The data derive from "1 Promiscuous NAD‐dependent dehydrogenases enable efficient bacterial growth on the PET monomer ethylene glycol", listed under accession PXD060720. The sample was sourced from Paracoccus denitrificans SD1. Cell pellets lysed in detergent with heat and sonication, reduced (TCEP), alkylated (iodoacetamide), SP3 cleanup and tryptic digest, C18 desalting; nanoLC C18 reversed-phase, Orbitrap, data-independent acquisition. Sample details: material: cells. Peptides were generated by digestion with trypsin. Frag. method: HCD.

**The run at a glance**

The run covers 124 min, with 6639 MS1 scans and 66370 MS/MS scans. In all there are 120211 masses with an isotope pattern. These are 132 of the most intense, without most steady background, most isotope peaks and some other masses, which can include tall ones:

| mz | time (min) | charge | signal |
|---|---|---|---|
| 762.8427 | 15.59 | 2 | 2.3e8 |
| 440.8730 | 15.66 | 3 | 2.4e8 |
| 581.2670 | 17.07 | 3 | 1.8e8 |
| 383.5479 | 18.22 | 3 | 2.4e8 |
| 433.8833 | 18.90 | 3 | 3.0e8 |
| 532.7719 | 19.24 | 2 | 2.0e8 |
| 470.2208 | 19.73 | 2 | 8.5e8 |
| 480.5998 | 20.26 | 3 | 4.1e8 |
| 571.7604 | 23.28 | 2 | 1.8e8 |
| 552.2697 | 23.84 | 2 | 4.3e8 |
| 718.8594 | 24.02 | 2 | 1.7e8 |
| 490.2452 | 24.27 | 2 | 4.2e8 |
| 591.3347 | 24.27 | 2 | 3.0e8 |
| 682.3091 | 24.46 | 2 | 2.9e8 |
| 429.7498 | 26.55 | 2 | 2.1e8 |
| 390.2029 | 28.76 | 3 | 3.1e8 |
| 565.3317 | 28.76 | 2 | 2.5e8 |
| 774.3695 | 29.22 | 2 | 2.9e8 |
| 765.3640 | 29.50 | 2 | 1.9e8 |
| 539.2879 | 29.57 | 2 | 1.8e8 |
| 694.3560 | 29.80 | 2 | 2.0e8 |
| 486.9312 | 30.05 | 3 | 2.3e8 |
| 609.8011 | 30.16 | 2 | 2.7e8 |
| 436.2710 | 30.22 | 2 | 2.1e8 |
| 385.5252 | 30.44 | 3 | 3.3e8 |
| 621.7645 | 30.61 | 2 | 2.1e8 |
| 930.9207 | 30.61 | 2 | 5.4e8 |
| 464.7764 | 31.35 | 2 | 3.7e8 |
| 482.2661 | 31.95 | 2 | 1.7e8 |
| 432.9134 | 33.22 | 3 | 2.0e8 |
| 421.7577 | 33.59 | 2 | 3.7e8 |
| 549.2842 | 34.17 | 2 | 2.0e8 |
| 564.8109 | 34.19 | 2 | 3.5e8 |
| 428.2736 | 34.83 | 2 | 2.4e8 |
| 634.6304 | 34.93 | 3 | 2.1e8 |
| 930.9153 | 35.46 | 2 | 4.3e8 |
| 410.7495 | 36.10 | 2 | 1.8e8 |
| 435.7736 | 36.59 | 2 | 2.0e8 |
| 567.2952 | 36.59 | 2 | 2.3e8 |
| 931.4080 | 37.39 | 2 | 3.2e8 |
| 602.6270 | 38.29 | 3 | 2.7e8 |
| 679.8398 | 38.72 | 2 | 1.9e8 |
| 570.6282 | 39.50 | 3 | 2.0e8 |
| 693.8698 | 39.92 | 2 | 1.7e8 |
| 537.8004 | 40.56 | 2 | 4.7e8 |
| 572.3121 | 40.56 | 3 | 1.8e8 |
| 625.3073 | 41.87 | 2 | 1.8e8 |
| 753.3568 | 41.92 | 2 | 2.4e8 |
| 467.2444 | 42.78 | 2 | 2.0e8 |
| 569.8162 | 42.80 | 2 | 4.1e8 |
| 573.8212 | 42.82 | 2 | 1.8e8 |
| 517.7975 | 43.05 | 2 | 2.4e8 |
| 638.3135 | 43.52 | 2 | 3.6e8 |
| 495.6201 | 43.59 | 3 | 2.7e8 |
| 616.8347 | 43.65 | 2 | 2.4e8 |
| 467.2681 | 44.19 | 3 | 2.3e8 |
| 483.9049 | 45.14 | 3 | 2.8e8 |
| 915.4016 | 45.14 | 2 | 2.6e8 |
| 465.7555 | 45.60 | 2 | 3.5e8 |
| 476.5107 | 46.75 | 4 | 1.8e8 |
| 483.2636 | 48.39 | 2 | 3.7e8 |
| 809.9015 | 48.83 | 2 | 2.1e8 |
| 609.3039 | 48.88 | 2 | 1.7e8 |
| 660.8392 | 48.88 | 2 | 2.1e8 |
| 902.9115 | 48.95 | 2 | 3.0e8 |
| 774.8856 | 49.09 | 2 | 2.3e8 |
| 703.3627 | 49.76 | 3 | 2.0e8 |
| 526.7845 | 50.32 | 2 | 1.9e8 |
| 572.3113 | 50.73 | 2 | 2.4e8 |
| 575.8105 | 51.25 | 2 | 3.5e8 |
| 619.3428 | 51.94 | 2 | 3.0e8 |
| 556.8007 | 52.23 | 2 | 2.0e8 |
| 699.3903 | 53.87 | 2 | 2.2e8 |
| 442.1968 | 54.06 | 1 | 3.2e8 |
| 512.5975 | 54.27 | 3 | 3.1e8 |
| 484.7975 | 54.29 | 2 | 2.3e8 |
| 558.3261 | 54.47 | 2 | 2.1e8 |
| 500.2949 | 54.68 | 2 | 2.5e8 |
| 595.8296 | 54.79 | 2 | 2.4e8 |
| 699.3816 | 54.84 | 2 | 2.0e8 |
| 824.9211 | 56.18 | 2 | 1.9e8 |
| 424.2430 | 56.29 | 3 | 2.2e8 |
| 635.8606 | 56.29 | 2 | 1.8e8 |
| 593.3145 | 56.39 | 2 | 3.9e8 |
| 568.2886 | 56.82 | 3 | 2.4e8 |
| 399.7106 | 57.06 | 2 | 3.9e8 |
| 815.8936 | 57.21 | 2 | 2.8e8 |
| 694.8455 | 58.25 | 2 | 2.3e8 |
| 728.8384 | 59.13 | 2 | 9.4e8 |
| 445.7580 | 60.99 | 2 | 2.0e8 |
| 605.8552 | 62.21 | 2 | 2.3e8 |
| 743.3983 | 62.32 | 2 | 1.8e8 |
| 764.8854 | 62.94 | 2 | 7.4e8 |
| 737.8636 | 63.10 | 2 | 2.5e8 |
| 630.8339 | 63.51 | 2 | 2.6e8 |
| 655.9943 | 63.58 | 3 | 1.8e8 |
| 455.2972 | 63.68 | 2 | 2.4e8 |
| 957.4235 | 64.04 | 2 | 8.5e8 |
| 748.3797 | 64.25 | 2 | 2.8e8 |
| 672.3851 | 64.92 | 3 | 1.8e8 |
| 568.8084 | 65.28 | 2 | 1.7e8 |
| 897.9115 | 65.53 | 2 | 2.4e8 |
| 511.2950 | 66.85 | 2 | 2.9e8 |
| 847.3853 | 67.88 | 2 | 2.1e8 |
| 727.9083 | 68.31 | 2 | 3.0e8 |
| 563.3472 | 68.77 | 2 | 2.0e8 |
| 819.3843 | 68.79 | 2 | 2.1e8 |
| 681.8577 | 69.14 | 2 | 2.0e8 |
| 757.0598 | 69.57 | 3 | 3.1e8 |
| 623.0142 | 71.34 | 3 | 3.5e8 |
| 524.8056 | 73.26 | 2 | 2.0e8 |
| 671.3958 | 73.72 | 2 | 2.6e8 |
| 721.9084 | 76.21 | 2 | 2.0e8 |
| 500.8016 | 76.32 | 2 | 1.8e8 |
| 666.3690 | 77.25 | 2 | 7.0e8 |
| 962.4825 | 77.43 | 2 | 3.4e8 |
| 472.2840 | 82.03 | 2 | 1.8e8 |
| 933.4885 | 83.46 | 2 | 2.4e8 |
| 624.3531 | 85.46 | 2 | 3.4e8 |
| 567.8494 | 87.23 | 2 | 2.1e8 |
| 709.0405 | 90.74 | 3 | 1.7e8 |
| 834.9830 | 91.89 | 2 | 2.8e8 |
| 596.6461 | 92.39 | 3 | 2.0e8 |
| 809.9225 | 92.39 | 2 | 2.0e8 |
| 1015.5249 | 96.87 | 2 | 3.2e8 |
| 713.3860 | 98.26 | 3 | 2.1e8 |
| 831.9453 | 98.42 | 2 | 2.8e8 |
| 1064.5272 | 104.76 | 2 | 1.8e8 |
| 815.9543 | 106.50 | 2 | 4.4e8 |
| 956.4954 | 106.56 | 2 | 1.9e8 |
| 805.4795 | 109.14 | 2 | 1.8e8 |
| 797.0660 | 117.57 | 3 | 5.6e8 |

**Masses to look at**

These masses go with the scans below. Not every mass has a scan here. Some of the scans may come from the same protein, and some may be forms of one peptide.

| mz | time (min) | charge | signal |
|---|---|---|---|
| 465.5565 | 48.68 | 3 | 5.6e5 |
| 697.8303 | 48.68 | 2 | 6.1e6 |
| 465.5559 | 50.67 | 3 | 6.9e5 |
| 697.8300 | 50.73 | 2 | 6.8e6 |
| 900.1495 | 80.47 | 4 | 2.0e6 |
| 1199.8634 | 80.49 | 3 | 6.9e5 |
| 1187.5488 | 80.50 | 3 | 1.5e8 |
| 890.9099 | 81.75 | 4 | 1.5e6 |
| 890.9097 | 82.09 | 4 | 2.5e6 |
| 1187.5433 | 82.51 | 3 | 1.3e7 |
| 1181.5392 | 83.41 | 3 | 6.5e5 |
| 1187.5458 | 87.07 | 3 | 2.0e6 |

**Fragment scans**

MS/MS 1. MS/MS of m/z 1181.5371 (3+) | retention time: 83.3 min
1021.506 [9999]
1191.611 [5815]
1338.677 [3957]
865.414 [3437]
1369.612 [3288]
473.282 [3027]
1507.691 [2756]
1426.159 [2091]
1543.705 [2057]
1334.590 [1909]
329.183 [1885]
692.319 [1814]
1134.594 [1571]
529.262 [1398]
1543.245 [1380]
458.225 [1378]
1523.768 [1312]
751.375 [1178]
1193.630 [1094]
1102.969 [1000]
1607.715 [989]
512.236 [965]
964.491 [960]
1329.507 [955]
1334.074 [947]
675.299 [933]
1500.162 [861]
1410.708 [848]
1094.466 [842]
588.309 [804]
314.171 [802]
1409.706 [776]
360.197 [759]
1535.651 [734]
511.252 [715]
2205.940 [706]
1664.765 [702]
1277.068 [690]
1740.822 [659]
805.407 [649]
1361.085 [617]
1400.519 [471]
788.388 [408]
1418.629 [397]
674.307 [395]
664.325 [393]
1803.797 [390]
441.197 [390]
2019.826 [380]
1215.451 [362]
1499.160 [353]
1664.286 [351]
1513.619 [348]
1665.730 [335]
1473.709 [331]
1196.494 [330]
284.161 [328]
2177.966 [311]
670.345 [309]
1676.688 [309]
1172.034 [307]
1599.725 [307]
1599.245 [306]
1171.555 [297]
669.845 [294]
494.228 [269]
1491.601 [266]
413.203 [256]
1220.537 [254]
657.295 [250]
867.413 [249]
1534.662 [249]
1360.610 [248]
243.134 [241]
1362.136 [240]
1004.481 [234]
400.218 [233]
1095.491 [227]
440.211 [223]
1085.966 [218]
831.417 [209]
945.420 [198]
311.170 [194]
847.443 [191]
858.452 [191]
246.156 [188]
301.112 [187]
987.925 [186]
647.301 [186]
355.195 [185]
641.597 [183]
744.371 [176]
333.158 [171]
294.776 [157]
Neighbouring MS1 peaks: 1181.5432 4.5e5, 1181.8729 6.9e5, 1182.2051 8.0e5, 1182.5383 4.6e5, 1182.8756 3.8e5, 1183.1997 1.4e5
Assignments: [(1021.506, "y_10"), (1191.611, "y_12"), (1338.677, "y_13"), (865.414, "y_8"), (1369.612, "y_26^2"), (473.282, "y_5"), (1507.691, "y_28^2"), (1426.159, "y_27^2"), (329.183, "b_3"), (692.319, "b_6"), (1134.594, "y_11"), (529.262, "b_5"), (458.225, "b_4"), (1523.768, "y_15"), (751.375, "y_7"), (1102.969, "b_20^2"), (1607.715, "y_30^2"), (512.236, "b_5-NH3"), (964.491, "y_9"), (1334.074, "y_25^2"), (675.299, "b_6-NH3"), (1410.708, "y_14 iso1"), (1094.466, "b_20-NH3^2"), (588.309, "y_6"), (314.171, "int. LEA"), (1409.706, "y_14"), (360.197, "y_4"), (1535.651, "b_28^2"), (511.252, "y_10^2"), (1277.068, "y_24^2"), (805.407, "b_7"), (1361.085, "y_26-NH3^2"), (788.388, "b_7-NH3"), (674.307, "b_6-H2O"), (664.325, "a_6"), (1803.797, "b_16"), (441.197, "b_4-NH3"), (2019.826, "b_18"), (1499.160, "y_28-NH3^2"), (1664.286, "y_31^2"), (1196.494, "b_22-NH3^2"), (670.345, "y_13^2 iso1"), (669.845, "y_13^2"), (1534.662, "y_29-NH3^2"), (1360.610, "y_26-H2O^2"), (243.134, "int. LE"), (1004.481, "y_10-NH3"), (440.211, "b_4-H2O"), (311.170, "b_3-H2O"), (246.156, "y_2"), (301.112, "int. DNA"), (333.158, "int. NAF")]
Leading candidate: TNLEAYIANN[-17.0265]DRDSNETDNAFGIGVNYDLGGAR - very low, 35%; TNLEAYIANNDRDSN[-17.0265]ETDNAFGIGVNYDLGGAR - very low, 30%
From: Outer membrane porin (Pden_2763, A1B5Q3), if the peptide is right

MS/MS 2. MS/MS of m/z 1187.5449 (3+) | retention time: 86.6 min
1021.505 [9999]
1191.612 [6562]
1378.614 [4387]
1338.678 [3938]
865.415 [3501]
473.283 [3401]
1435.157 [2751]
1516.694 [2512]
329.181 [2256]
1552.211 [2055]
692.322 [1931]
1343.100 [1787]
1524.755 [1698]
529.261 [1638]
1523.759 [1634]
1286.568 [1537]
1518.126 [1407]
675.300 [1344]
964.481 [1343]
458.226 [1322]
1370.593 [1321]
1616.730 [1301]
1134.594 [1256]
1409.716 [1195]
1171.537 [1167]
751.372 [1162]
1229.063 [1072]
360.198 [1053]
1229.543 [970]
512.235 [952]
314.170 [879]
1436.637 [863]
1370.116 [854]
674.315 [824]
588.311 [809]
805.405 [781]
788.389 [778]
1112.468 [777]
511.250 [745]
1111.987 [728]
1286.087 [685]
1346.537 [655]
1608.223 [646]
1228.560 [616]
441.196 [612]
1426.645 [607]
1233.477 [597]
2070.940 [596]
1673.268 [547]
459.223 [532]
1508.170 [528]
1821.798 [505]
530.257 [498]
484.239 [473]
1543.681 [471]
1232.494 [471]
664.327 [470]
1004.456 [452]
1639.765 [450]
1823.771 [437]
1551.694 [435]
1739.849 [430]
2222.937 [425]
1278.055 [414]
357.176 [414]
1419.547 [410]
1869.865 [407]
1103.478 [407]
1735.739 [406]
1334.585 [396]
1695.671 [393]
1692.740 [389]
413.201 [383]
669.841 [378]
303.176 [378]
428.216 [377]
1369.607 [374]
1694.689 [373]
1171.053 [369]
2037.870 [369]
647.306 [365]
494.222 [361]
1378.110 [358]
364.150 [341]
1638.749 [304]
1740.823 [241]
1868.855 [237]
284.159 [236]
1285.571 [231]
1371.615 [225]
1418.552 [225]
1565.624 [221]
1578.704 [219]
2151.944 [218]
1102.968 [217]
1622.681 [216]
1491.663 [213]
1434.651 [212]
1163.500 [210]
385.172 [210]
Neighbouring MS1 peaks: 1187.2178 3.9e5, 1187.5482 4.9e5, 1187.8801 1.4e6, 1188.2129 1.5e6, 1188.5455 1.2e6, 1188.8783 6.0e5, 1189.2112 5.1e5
Assignments: [(1021.505, "y_10"), (1191.612, "y_12"), (1378.614, "y_26^2"), (1338.678, "y_13"), (865.415, "y_8"), (473.283, "y_5"), (1435.157, "y_27^2"), (1516.694, "y_28^2"), (329.181, "b_3"), (1552.211, "y_29^2"), (692.322, "b_6"), (1343.100, "y_25^2"), (1524.755, "y_15 iso1"), (529.261, "b_5"), (1523.759, "y_15"), (675.300, "b_6-NH3"), (964.481, "y_9"), (458.226, "b_4"), (1616.730, "y_30^2"), (1134.594, "y_11"), (1409.716, "y_14"), (751.372, "y_7"), (1229.063, "y_23^2 iso1"), (360.198, "y_4"), (512.235, "b_5-NH3"), (314.170, "int. LEA"), (1370.116, "y_26-NH3^2"), (674.315, "b_6-H2O"), (588.311, "y_6"), (805.405, "b_7"), (788.389, "b_7-NH3"), (511.250, "y_10^2"), (1111.987, "b_20^2"), (1286.087, "y_24^2"), (1608.223, "y_30-NH3^2"), (1228.560, "y_23^2"), (441.196, "b_4-NH3"), (1426.645, "y_27-NH3^2"), (1673.268, "y_31^2"), (1508.170, "y_28-NH3^2"), (1821.798, "b_16"), (1543.681, "y_29-NH3^2"), (664.327, "a_6"), (1739.849, "y_17"), (2222.937, "b_20"), (357.176, "int. NLE"), (1869.865, "y_18 iso1"), (1103.478, "b_20-NH3^2"), (1334.585, "y_25-NH3^2"), (1692.740, "b_15"), (669.841, "y_13^2"), (303.176, "y_3"), (428.216, "int. NLEA"), (1369.607, "y_26-H2O^2"), (1171.053, "y_22^2"), (2037.870, "b_18"), (364.150, "int. EAY"), (1868.855, "y_18"), (1578.704, "b_14"), (2151.944, "b_19"), (1102.968, "b_20-H2O^2"), (1491.663, "b_13")]
Leading candidate: TNLEAYIANN[+0.9840]DRDSNETDNAFGIGVNYDLGGAR - low, 55%; TNLEAYIAN[+0.9840]NDRDSNETDNAFGIGVNYDLGGAR - low, 40%
From: Outer membrane porin (Pden_2763, A1B5Q3)

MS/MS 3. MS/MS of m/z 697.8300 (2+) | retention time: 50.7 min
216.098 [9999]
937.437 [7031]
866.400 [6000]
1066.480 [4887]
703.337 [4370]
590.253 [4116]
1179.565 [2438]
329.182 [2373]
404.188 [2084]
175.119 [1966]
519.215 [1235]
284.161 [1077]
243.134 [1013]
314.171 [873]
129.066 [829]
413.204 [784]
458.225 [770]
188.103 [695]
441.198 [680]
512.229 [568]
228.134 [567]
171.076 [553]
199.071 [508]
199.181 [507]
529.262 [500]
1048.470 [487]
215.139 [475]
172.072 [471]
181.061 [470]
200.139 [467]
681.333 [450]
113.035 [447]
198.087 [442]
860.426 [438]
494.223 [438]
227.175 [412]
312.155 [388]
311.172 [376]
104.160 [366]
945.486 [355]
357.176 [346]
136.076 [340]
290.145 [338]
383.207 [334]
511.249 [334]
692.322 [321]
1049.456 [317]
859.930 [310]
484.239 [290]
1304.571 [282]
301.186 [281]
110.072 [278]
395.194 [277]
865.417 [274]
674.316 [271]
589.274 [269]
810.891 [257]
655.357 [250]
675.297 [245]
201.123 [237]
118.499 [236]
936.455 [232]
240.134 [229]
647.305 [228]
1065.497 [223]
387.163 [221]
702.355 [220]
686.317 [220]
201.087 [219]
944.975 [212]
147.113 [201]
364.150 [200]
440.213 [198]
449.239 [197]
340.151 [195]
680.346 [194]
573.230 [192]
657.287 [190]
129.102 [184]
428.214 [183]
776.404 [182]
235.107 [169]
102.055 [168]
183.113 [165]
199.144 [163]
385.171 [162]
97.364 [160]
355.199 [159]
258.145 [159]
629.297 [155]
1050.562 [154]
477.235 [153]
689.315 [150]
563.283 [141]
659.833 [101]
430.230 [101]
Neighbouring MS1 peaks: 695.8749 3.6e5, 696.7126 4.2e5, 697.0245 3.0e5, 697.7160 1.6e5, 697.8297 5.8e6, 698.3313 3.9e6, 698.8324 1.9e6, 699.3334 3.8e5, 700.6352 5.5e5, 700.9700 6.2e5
Assignments: [(216.098, "b_2"), (937.437, "y_8"), (866.400, "y_7"), (1066.480, "y_9"), (703.337, "y_6"), (590.253, "y_5"), (1179.565, "y_10"), (329.182, "b_3"), (404.188, "y_3"), (175.119, "y_1"), (519.215, "y_4"), (243.134, "int. LE"), (314.171, "int. LEA"), (458.225, "b_4"), (188.103, "a_2"), (441.198, "b_4-NH3"), (512.229, "b_5-NH3"), (228.134, "int. NL"), (199.071, "b_2-NH3"), (529.262, "b_5"), (1048.470, "y_9-H2O"), (215.139, "int. LE-CO"), (200.139, "int. NL-CO"), (198.087, "b_2-H2O"), (312.155, "b_3-NH3"), (311.172, "b_3-H2O"), (357.176, "int. NLE"), (136.076, "immonium Y"), (290.145, "y_2"), (511.249, "b_5-H2O"), (692.322, "b_6"), (1049.456, "y_9-NH3"), (301.186, "a_3"), (674.316, "b_6-H2O"), (675.297, "b_6-NH3"), (647.305, "y_11^2"), (387.163, "y_3-NH3"), (201.087, "int. EA"), (364.150, "int. EAY"), (440.213, "b_4-H2O"), (573.230, "y_5-NH3"), (428.214, "int. NLEA"), (235.107, "int. AY"), (102.055, "immonium E"), (477.235, "int. LEAY"), (689.315, "p-NH3^2"), (430.230, "a_4")]
Leading candidate: TNLEAYIAN[+0.9840]NDR - very high, 99%
From: Outer membrane porin (Pden_2763, A1B5Q3)

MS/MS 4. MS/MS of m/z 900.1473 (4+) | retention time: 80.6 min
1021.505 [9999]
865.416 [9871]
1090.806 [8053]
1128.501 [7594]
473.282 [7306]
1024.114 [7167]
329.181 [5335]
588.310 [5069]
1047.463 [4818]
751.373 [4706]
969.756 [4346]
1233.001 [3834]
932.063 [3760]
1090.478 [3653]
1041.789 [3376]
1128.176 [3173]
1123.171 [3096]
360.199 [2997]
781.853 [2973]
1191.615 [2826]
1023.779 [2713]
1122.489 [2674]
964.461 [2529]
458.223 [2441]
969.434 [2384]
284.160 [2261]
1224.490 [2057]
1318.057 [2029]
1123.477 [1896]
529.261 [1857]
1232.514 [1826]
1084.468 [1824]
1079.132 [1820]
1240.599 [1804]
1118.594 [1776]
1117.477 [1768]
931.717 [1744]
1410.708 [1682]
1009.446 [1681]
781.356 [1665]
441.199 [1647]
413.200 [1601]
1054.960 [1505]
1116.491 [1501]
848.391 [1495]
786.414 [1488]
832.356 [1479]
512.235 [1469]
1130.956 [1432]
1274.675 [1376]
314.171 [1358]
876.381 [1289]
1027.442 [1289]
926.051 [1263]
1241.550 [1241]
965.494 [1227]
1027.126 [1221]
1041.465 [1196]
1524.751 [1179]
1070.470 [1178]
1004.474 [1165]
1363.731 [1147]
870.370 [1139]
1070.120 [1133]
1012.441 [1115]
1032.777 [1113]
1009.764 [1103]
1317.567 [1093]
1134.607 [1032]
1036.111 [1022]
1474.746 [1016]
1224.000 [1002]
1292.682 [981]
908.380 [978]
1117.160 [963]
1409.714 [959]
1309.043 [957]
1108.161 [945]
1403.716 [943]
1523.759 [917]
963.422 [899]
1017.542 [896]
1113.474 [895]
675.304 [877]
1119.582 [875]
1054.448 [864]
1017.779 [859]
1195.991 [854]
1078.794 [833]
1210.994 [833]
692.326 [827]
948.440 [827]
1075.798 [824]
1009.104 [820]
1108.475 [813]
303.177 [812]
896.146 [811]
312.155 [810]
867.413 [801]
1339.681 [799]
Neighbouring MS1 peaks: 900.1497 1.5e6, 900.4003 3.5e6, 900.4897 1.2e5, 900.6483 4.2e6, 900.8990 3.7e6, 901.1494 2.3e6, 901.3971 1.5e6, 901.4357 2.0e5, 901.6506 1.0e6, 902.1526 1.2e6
Compared with scan 3, the neutral mass is about 2202.91 Da heavier. Recurring here: scan 3's b_3, b_4, b_5 and b_6.
Assignments: [(1021.505, "y_10"), (865.416, "y_8"), (1090.806, "y_30^3 iso1"), (1128.501, "y_31^3 iso1"), (473.282, "y_5"), (1024.114, "y_28^3 iso1"), (329.181, "b_3"), (588.310, "y_6"), (1047.463, "y_29^3"), (751.373, "y_7"), (1090.478, "y_30^3"), (1128.176, "y_31^3"), (360.199, "y_4"), (1191.615, "y_12"), (1023.779, "y_28^3"), (458.223, "b_4"), (969.434, "y_27^3"), (1318.057, "b_24^2 iso1"), (529.261, "b_5"), (1232.514, "b_22^2"), (441.199, "b_4-NH3"), (848.391, "y_8-NH3"), (512.235, "b_5-NH3"), (314.171, "int. LEA"), (1524.751, "y_15 iso1"), (1004.474, "y_10-NH3"), (1317.567, "b_24^2"), (1224.000, "b_22-NH3^2"), (1409.714, "y_14"), (1309.043, "b_24-NH3^2"), (1523.759, "y_15"), (675.304, "b_6-NH3"), (1054.448, "y_20^2"), (692.326, "b_6"), (303.177, "y_3"), (312.155, "b_3-NH3")]
Leading candidate: TNLEAYIANNDRDSNETDNAFGIGVNYDLGGAR plus a calcium ion in place of two protons (+37.947 Da), site not determined - high, 90%
From: Outer membrane porin (Pden_2763, A1B5Q3)

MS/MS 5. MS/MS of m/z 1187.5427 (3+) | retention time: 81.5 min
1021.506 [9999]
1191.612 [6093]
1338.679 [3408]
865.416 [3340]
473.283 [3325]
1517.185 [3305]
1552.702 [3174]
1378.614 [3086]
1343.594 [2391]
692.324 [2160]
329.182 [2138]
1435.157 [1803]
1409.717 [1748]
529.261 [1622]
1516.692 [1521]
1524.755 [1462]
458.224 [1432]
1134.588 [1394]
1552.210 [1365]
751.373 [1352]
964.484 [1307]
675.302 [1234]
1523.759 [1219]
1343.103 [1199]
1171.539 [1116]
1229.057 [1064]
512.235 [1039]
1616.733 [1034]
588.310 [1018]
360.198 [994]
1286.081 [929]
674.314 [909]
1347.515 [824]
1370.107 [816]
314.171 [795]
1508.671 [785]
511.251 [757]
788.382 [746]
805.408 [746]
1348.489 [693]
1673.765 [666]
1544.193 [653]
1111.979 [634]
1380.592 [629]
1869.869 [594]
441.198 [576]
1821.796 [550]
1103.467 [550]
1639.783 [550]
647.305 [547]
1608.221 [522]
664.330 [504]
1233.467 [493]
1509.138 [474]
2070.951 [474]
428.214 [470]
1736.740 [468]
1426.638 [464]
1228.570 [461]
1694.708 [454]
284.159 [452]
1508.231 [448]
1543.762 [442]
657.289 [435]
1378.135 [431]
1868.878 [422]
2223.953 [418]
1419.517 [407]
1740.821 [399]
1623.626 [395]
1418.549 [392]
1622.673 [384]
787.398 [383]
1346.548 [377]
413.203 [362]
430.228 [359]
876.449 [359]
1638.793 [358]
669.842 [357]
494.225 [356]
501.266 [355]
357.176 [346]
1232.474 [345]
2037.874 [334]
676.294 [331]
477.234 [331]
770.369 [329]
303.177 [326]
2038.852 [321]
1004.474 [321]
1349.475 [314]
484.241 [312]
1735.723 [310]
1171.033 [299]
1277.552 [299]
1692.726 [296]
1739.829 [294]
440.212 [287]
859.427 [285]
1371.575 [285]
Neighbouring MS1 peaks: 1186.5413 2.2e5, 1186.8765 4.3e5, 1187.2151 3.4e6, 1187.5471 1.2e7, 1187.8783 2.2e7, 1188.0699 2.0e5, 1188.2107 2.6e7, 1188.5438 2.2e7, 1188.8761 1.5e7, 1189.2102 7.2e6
Against scan 3, this peptide measures about 2165.96 Da heavier. Recurring here: that scan's b_3, b_4, b_5 and b_6.
Assignments: [(1021.506, "y_10"), (1191.612, "y_12"), (1338.679, "y_13"), (865.416, "y_8"), (473.283, "y_5"), (1517.185, "y_28^2 iso1"), (1552.702, "y_29^2 iso1"), (1378.614, "y_26^2"), (1343.594, "y_25^2 iso1"), (692.324, "b_6"), (329.182, "b_3"), (1435.157, "y_27^2"), (1409.717, "y_14"), (529.261, "b_5"), (1516.692, "y_28^2"), (1524.755, "y_15 iso1"), (458.224, "b_4"), (1134.588, "y_11"), (1552.210, "y_29^2"), (751.373, "y_7"), (964.484, "y_9"), (675.302, "b_6-NH3"), (1523.759, "y_15"), (1343.103, "y_25^2"), (1171.539, "y_22^2"), (1229.057, "y_23^2"), (512.235, "b_5-NH3"), (1616.733, "y_30^2"), (588.310, "y_6"), (360.198, "y_4"), (1286.081, "y_24^2"), (674.314, "b_6-H2O"), (1370.107, "y_26-NH3^2"), (314.171, "int. LEA"), (511.251, "y_10^2"), (788.382, "b_7-NH3"), (805.408, "b_7"), (1111.979, "b_20^2"), (1869.869, "y_18 iso1"), (441.198, "b_4-NH3"), (1821.796, "b_16"), (1103.467, "b_20-NH3^2"), (1639.783, "y_16 iso1"), (1608.221, "y_30-NH3^2"), (664.330, "a_6"), (2070.951, "y_20"), (428.214, "int. NLEA"), (1426.638, "y_27-NH3^2"), (1868.878, "y_18"), (1740.821, "y_17 iso1"), (787.398, "b_7-H2O"), (430.228, "a_4"), (876.449, "b_8"), (1638.793, "y_16"), (669.842, "y_13^2"), (501.266, "a_5"), (357.176, "int. NLE"), (2037.874, "b_18"), (477.234, "int. LEAY"), (303.177, "y_3"), (1004.474, "y_10-NH3"), (1277.552, "y_24-NH3^2"), (1692.726, "b_15"), (1739.829, "y_17"), (440.212, "b_4-H2O"), (859.427, "b_8-NH3")]
Leading candidate: TNLEAYIANNDRDSN[+0.9840]ETDNAFGIGVNYDLGGAR - moderate, 80%; TNLEAYIANN[+0.9840]DRDSNETDNAFGIGVNYDLGGAR - very low, 10%
From: Outer membrane porin (Pden_2763, A1B5Q3)

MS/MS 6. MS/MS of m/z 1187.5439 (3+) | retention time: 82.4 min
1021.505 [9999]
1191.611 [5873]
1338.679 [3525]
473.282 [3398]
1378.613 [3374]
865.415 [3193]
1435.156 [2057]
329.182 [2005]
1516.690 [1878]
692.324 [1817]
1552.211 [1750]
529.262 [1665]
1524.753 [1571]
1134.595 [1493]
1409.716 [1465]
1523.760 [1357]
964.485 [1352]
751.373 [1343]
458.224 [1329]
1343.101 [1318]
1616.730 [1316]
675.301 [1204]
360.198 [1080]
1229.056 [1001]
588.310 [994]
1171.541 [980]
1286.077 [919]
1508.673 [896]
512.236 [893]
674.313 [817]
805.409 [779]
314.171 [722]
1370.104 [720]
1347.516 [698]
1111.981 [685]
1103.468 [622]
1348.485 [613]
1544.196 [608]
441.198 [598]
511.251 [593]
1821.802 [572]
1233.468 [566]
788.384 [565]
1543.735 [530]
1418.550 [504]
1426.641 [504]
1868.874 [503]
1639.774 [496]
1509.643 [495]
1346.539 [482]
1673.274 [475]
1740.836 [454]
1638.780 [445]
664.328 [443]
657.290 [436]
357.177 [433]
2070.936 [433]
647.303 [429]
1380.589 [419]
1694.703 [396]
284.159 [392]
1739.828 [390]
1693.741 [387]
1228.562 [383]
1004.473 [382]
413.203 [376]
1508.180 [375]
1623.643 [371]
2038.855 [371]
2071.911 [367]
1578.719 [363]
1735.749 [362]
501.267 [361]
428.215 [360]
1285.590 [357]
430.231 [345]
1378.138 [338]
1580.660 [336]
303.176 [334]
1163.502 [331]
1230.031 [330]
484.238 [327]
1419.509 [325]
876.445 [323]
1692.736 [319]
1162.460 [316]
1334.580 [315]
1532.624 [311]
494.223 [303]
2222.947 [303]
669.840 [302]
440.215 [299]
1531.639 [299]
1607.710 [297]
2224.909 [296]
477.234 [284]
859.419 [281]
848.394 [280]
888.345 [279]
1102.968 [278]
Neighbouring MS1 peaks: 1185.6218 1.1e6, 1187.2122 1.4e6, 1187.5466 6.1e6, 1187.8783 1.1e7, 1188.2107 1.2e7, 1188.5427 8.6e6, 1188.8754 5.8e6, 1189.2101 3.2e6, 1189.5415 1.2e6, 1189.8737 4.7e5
Against scan 3, the neutral mass is about 2165.96 Da heavier. Shared peaks include that scan's b_3, b_4, b_5 and b_6.
Assignments: [(1021.505, "y_10"), (1191.611, "y_12"), (1338.679, "y_13"), (473.282, "y_5"), (1378.613, "y_26^2"), (865.415, "y_8"), (1435.156, "y_27^2"), (329.182, "b_3"), (1516.690, "y_28^2"), (692.324, "b_6"), (1552.211, "y_29^2"), (529.262, "b_5"), (1524.753, "y_15 iso1"), (1134.595, "y_11"), (1409.716, "y_14"), (1523.760, "y_15"), (964.485, "y_9"), (751.373, "y_7"), (458.224, "b_4"), (1343.101, "y_25^2"), (1616.730, "y_30^2"), (675.301, "b_6-NH3"), (360.198, "y_4"), (1229.056, "y_23^2"), (588.310, "y_6"), (1171.541, "y_22^2"), (1286.077, "y_24^2"), (1508.673, "y_28-NH3^2 iso1"), (512.236, "b_5-NH3"), (674.313, "b_6-H2O"), (805.409, "b_7"), (314.171, "int. LEA"), (1370.104, "y_26-NH3^2"), (1111.981, "b_20^2"), (1103.468, "b_20-NH3^2"), (441.198, "b_4-NH3"), (511.251, "y_10^2"), (1821.802, "b_16"), (788.384, "b_7-NH3"), (1426.641, "y_27-NH3^2"), (1868.874, "y_18"), (1639.774, "y_16 iso1"), (1673.274, "y_31^2"), (1740.836, "y_17 iso1"), (1638.780, "y_16"), (664.328, "a_6"), (357.177, "int. NLE"), (2070.936, "y_20"), (1739.828, "y_17"), (1693.741, "b_32^2"), (1004.473, "y_10-NH3"), (1508.180, "y_28-NH3^2"), (501.267, "a_5"), (428.215, "int. NLEA"), (430.231, "a_4"), (303.176, "y_3"), (876.445, "b_8"), (1692.736, "b_15"), (1334.580, "y_25-NH3^2"), (2222.947, "b_20"), (669.840, "y_13^2"), (440.215, "b_4-H2O"), (1607.710, "y_30-H2O^2"), (477.234, "int. LEAY"), (859.419, "b_8-NH3"), (848.394, "y_8-NH3"), (1102.968, "b_20-H2O^2")]
Leading candidate: TNLEAYIANNDRDSN[+0.9840]ETDNAFGIGVNYDLGGAR - moderate, 80%; TNLEAYIANN[+0.9840]DRDSNETDNAFGIGVNYDLGGAR - very low, 10%
From: Outer membrane porin (Pden_2763, A1B5Q3)

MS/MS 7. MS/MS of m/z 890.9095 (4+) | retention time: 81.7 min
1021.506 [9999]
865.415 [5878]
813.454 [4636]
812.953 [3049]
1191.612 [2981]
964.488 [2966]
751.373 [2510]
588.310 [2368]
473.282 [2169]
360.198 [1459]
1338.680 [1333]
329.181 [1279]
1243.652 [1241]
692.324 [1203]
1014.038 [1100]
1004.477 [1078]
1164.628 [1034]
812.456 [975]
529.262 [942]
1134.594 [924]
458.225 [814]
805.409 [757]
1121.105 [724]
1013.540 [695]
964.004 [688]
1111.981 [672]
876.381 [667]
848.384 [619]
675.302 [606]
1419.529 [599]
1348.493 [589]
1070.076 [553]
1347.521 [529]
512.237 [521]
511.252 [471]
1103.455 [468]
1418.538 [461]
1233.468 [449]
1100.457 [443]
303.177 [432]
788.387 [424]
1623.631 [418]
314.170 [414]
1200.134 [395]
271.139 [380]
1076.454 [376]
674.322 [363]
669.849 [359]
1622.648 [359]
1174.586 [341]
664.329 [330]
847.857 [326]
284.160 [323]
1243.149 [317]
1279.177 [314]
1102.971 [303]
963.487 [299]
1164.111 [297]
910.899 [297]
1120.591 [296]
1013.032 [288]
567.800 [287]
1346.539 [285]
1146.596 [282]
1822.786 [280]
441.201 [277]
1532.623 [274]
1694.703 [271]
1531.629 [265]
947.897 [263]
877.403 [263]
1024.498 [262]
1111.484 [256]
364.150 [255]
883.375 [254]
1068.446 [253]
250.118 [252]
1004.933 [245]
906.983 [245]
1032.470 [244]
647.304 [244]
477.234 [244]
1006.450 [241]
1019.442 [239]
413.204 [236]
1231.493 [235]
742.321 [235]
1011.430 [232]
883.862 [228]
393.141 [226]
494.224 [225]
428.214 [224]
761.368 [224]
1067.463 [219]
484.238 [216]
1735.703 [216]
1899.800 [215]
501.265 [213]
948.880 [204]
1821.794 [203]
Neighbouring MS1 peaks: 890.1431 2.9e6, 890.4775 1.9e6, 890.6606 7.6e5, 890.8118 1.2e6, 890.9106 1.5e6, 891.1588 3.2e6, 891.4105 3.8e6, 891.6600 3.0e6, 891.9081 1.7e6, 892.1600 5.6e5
Assignments: [(1021.506, "y_10"), (865.415, "y_8"), (1191.612, "y_12"), (964.488, "y_9"), (751.373, "y_7"), (588.310, "y_6"), (473.282, "y_5"), (360.198, "y_4"), (1338.680, "y_13"), (329.181, "b_3"), (692.324, "b_6"), (1004.477, "y_10-NH3"), (529.262, "b_5"), (1134.594, "y_11"), (458.225, "b_4"), (805.409, "b_7"), (1111.981, "b_20^2"), (848.384, "y_8-NH3"), (675.302, "b_6-NH3"), (512.237, "b_5-NH3"), (511.252, "y_10^2"), (1103.455, "b_20-NH3^2"), (303.177, "y_3"), (788.387, "b_7-NH3"), (314.170, "int. LEA"), (271.139, "int. GVN"), (1076.454, "b_19^2"), (674.322, "b_6-H2O"), (669.849, "y_13^2"), (1174.586, "y_12-NH3"), (664.329, "a_6"), (1102.971, "b_20-H2O^2"), (567.800, "y_11^2"), (1822.786, "b_16 iso1"), (441.201, "b_4-NH3"), (364.150, "int. EAY"), (477.234, "int. LEAY"), (1019.442, "b_18^2"), (393.141, "int. NYD"), (428.214, "int. NLEA"), (1067.463, "b_19-H2O^2"), (501.265, "a_5"), (1821.794, "b_16")]
Leading candidate: TNLEAYIANNDRDSN[+0.9840]ETDNAFGIGVNYDLGGAR - very low, 30%; TNLEAYIAN[+0.9840]NDRDSNETDNAFGIGVNYDLGGAR - very low, 25%; TNLEAYIANN[+0.9840]DRDSNETDNAFGIGVNYDLGGAR - very low, 25%; TNLEAYIANNDR[+0.9840]DSNETDNAFGIGVNYDLGGAR - very low, 10%
From: Outer membrane porin (Pden_2763, A1B5Q3)

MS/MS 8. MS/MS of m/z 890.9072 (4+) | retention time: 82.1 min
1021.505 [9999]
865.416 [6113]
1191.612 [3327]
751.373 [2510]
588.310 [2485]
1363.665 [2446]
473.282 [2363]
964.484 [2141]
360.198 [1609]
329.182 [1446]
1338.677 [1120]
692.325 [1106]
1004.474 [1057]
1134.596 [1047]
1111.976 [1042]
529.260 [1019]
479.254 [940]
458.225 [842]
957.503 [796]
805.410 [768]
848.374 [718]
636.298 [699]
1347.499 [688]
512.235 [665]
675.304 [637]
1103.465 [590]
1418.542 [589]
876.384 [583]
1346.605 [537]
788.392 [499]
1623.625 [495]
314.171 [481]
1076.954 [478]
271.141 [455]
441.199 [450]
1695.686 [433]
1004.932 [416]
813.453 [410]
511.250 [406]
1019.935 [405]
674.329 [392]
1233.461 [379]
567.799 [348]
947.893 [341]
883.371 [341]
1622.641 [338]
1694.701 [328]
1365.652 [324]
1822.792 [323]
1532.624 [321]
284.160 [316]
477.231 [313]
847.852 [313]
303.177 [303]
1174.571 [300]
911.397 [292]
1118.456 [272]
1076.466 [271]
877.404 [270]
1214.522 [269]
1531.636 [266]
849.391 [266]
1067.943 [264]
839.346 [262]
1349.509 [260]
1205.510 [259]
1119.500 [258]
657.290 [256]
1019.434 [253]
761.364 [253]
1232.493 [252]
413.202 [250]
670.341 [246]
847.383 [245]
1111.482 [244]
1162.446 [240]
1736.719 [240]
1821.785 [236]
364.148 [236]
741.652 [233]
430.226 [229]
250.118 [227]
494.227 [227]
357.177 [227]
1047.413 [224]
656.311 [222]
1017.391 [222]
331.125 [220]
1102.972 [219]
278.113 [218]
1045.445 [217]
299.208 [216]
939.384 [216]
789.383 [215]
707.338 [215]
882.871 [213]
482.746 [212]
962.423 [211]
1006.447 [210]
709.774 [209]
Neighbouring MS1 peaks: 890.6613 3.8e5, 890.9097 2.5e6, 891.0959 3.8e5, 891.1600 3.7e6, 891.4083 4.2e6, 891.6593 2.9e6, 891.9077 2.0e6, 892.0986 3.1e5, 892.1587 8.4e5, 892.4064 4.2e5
Assignments: [(1021.505, "y_10"), (865.416, "y_8"), (1191.612, "y_12"), (751.373, "y_7"), (588.310, "y_6"), (473.282, "y_5"), (964.484, "y_9"), (360.198, "y_4"), (329.182, "b_3"), (1338.677, "y_13"), (692.325, "b_6"), (1004.474, "y_10-NH3"), (1134.596, "y_11"), (1111.976, "b_20^2"), (529.260, "b_5"), (458.225, "b_4"), (805.410, "b_7"), (512.235, "b_5-NH3"), (675.304, "b_6-NH3"), (1103.465, "b_20-NH3^2"), (314.171, "int. LEA"), (271.141, "int. GVN"), (441.199, "b_4-NH3"), (1019.935, "b_18^2 iso1"), (567.799, "y_11^2"), (1822.792, "b_16 iso1"), (477.231, "int. LEAY"), (303.177, "y_3"), (911.397, "b_16^2"), (1076.466, "b_19^2"), (1067.943, "b_19-NH3^2"), (1205.510, "b_22-NH3^2"), (1019.434, "b_18^2"), (1821.785, "b_16"), (364.148, "int. EAY"), (430.226, "a_4"), (250.118, "int. NY-CO"), (357.177, "int. NLE"), (331.125, "int. SNE"), (1102.972, "b_20-H2O^2"), (278.113, "int. NY"), (482.746, "y_9^2")]
Leading candidate: TNLEAYIAN[+0.9840]NDRDSNETDNAFGIGVNYDLGGAR - very low, 30%; TNLEAYIANNDRDSN[+0.9840]ETDNAFGIGVNYDLGGAR - very low, 30%; TNLEAYIANN[+0.9840]DRDSNETDNAFGIGVNYDLGGAR - very low, 30%; TNLEAYIANNDR[+0.9840]DSNETDNAFGIGVNYDLGGAR - very low, 5%
From: Outer membrane porin (Pden_2763, A1B5Q3)

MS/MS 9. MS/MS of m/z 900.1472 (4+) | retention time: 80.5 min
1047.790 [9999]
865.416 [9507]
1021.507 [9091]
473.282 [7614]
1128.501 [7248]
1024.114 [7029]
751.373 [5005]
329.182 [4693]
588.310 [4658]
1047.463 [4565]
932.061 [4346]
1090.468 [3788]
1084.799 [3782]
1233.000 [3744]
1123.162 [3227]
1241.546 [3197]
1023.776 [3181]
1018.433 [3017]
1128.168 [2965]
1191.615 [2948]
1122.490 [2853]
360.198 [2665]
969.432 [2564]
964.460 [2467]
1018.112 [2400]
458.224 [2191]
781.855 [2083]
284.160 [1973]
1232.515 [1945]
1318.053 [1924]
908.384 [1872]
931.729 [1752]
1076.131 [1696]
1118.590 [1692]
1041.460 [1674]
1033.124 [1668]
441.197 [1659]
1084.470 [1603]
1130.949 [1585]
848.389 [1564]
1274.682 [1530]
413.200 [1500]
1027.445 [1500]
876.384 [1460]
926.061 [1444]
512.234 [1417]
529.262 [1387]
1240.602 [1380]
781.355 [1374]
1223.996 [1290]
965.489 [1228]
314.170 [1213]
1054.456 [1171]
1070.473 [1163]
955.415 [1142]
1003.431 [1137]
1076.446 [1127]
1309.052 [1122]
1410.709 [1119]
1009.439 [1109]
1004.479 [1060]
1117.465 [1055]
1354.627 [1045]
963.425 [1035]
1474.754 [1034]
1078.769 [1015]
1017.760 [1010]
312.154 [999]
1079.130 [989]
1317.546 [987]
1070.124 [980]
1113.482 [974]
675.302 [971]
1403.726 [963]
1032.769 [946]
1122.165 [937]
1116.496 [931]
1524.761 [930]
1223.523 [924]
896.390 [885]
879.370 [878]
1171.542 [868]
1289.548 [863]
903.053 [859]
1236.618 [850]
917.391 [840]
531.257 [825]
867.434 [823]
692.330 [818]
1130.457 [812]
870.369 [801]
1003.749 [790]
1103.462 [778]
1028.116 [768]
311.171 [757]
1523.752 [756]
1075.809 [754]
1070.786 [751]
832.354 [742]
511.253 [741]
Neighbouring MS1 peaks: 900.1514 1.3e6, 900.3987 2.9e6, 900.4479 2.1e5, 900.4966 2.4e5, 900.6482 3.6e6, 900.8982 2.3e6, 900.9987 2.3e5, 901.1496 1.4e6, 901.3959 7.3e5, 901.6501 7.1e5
The same precursor as scan 4 and at about the same time. The peaks in common include that scan's y_12, y_15, y_20^2, y_27^3, y_28^3, y_29^3, y_30^3 and y_31^3.
Assignments: [(1047.790, "y_29^3 iso1"), (865.416, "y_8"), (1021.507, "y_10"), (473.282, "y_5"), (1128.501, "y_31^3 iso1"), (1024.114, "y_28^3 iso1"), (751.373, "y_7"), (329.182, "b_3"), (588.310, "y_6"), (1047.463, "y_29^3"), (932.061, "y_26^3 iso1"), (1090.468, "y_30^3"), (1023.776, "y_28^3"), (1128.168, "y_31^3"), (1191.615, "y_12"), (360.198, "y_4"), (969.432, "y_27^3"), (458.224, "b_4"), (1232.515, "b_22^2"), (1318.053, "b_24^2 iso1"), (931.729, "y_26^3"), (441.197, "b_4-NH3"), (1130.949, "b_20^2 iso1"), (848.389, "y_8-NH3"), (512.234, "b_5-NH3"), (529.262, "b_5"), (1223.996, "b_22-NH3^2"), (314.170, "int. LEA"), (1054.456, "y_20^2"), (1309.052, "b_24-NH3^2"), (1004.479, "y_10-NH3"), (312.154, "b_3-NH3"), (1317.546, "b_24^2"), (675.302, "b_6-NH3"), (1524.761, "y_15 iso1"), (692.330, "b_6"), (1130.457, "b_20^2"), (1103.462, "y_21-NH3^2"), (311.171, "b_3-H2O"), (1523.752, "y_15"), (511.253, "y_10^2")]
Leading candidate: TNLEAYIANNDRDSNETDNAFGIGVNYDLGGAR with a calcium ion in place of two protons (+37.947 Da) (unlocalised) - high, 90%
From: Outer membrane porin (Pden_2763, A1B5Q3)

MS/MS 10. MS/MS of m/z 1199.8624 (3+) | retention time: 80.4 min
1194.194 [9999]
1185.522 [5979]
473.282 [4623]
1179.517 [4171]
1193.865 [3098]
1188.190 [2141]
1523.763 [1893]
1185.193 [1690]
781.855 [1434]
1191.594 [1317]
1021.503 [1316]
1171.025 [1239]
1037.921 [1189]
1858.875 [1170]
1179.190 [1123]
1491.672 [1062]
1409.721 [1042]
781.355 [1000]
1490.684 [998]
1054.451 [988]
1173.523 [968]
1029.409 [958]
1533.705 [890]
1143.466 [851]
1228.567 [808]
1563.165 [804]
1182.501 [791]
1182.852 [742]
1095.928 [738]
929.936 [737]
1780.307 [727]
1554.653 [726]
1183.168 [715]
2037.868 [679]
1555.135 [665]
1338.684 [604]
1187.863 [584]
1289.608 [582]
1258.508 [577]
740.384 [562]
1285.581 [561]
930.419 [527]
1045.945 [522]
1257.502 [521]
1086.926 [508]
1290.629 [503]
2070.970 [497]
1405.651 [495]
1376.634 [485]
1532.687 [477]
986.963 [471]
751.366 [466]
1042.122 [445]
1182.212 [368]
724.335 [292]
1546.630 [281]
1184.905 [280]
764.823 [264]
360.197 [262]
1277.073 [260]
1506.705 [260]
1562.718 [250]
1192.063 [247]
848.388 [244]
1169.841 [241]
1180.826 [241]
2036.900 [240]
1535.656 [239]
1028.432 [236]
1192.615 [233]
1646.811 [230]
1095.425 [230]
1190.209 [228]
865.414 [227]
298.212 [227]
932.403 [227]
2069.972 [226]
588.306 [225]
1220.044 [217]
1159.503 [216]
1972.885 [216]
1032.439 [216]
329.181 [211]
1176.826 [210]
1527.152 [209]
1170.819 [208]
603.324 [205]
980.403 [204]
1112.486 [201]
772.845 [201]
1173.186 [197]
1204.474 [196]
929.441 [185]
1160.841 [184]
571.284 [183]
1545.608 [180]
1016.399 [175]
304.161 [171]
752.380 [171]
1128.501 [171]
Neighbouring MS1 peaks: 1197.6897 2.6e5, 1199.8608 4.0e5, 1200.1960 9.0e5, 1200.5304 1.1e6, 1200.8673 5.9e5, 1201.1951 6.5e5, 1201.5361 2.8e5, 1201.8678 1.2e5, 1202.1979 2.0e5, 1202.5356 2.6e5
Same neutral mass as scan 4, at another charge and at about the same time. A modification may sit on another residue here, which would move the fragments between the two sites. Shared peaks include scan 4's y_5, y_6, y_7, y_8, y_10, y_12, y_14 and y_15.
Assignments: [(1194.194, "p-NH3^3"), (473.282, "y_5"), (1193.865, "p-H2O^3"), (1523.763, "y_15"), (1191.594, "y_12"), (1021.503, "y_10"), (1171.025, "y_22^2"), (1037.921, "b_18^2"), (1409.721, "y_14"), (1029.409, "b_18-NH3^2"), (1228.567, "y_23^2"), (1563.165, "b_28^2"), (1554.653, "b_28-NH3^2"), (1338.684, "y_13"), (1258.508, "b_11 iso1"), (1285.581, "y_24^2"), (1257.502, "b_11"), (2070.970, "y_20 iso1"), (751.366, "y_7"), (764.823, "b_13^2"), (360.197, "y_4"), (1277.073, "y_24-NH3^2"), (1506.705, "y_15-NH3"), (848.388, "y_8-NH3"), (1028.432, "b_9"), (865.414, "y_8"), (2069.972, "y_20"), (588.306, "y_6"), (1220.044, "y_23-NH3^2"), (329.181, "b_3"), (980.403, "b_17^2"), (571.284, "y_6-NH3")]
Leading candidate: TNLEAYIANNDRDSNETDNAFGIGVNYDLGGAR plus a calcium ion in place of two protons (+37.947 Da), site not determined - high, 90%
From: Outer membrane porin (Pden_2763, A1B5Q3)

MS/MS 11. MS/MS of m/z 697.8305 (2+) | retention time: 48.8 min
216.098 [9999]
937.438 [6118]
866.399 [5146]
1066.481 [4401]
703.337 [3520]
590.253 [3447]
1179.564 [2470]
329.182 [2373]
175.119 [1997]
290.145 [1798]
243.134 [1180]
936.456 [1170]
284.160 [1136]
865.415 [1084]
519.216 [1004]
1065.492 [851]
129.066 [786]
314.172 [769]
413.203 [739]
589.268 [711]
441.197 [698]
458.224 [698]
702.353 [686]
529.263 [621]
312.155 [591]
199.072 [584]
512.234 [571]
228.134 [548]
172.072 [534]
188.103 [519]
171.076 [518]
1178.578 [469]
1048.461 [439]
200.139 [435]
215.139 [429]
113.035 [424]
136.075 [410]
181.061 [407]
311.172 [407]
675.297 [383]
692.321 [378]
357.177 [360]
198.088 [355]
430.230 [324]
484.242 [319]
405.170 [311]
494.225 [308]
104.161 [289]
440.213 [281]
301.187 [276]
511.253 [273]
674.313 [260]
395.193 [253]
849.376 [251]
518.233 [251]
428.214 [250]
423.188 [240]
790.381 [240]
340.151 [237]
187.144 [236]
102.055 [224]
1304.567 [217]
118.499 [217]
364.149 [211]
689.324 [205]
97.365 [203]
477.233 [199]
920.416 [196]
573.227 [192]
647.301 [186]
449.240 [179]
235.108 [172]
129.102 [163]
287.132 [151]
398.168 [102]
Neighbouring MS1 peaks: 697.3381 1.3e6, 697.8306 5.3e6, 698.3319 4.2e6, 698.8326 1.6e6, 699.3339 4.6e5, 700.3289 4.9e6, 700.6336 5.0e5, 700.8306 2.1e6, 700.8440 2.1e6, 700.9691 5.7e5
The same precursor as scan 3, but 2 min earlier. A modification may sit on another residue here, which would move the fragments between the two sites. Shared peaks include that scan's y_4, y_5, y_6, y_7, y_8, y_9, y_10 and y_11^2.
Assignments: [(216.098, "b_2"), (937.438, "y_8"), (866.399, "y_7"), (1066.481, "y_9"), (703.337, "y_6"), (590.253, "y_5"), (1179.564, "y_10"), (329.182, "b_3"), (175.119, "y_1"), (290.145, "y_2"), (243.134, "int. LE"), (519.216, "y_4"), (314.172, "int. LEA"), (441.197, "b_4-NH3"), (458.224, "b_4"), (529.263, "b_5"), (312.155, "b_3-NH3"), (199.072, "b_2-NH3"), (512.234, "b_5-NH3"), (228.134, "int. NL"), (188.103, "a_2"), (1048.461, "y_9-H2O"), (200.139, "int. NL-CO"), (215.139, "int. LE-CO"), (136.075, "immonium Y"), (311.172, "b_3-H2O"), (675.297, "b_6-NH3"), (692.321, "b_6"), (357.177, "int. NLE"), (198.088, "b_2-H2O"), (430.230, "a_4"), (405.170, "y_3"), (440.213, "b_4-H2O"), (301.187, "a_3"), (511.253, "b_5-H2O"), (674.313, "b_6-H2O"), (849.376, "y_7-NH3"), (428.214, "int. NLEA"), (102.055, "immonium E"), (364.149, "int. EAY"), (689.324, "p-NH3^2"), (477.233, "int. LEAY"), (920.416, "y_8-NH3"), (573.227, "y_5-NH3"), (647.301, "y_11^2"), (235.108, "int. AY")]
Leading candidate: TNLEAYIANN[+0.9840]DR - very high, 98%
From: Outer membrane porin (Pden_2763, A1B5Q3)

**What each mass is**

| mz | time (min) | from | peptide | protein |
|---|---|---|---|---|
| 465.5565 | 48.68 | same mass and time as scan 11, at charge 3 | TNLEAYIANN[+0.9840]DR | Outer membrane porin (A1B5Q3) |
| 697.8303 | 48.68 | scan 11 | TNLEAYIANN[+0.9840]DR | Outer membrane porin (A1B5Q3) |
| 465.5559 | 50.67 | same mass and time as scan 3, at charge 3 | TNLEAYIAN[+0.9840]NDR | Outer membrane porin (A1B5Q3) |
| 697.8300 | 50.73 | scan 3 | TNLEAYIAN[+0.9840]NDR | Outer membrane porin (A1B5Q3) |
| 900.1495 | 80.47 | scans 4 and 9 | TNLEAYIANNDRDSNETDNAFGIGVNYDLGGAR and a calcium ion in place of two protons (+37.947 Da), position not fixed by the fragments | Outer membrane porin (A1B5Q3) |
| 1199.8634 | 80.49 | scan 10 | TNLEAYIANNDRDSNETDNAFGIGVNYDLGGAR with a calcium ion in place of two protons (+37.947 Da); the site is not settled | Outer membrane porin (A1B5Q3) |
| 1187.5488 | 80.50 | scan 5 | TNLEAYIANNDRDSN[+0.9840]ETDNAFGIGVNYDLGGAR (site uncertain) | Outer membrane porin (A1B5Q3) |
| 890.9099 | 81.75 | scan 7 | TNLEAYIANNDRDSN[+0.9840]ETDNAFGIGVNYDLGGAR (site uncertain) | Outer membrane porin (A1B5Q3) |
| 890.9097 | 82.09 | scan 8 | TNLEAYIAN[+0.9840]NDRDSNETDNAFGIGVNYDLGGAR (site uncertain) | Outer membrane porin (A1B5Q3) |
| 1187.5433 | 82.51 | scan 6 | TNLEAYIANNDRDSN[+0.9840]ETDNAFGIGVNYDLGGAR (site uncertain) | Outer membrane porin (A1B5Q3) |
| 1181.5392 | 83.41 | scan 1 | TNLEAYIANN[-17.0265]DRDSNETDNAFGIGVNYDLGGAR (only a guess) | Outer membrane porin (A1B5Q3), if the peptide is right |
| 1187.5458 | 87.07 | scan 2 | TNLEAYIANN[+0.9840]DRDSNETDNAFGIGVNYDLGGAR (site uncertain) | Outer membrane porin (A1B5Q3) |

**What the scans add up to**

- Scans 2, 3, 4, 5, 6, 7, 8, 9, 10 and 11: 2 peptides of Outer membrane porin (Pden_2763, A1B5Q3). These scans cover residues 318-350 of its 373 residues. Scan 1 may belong here too.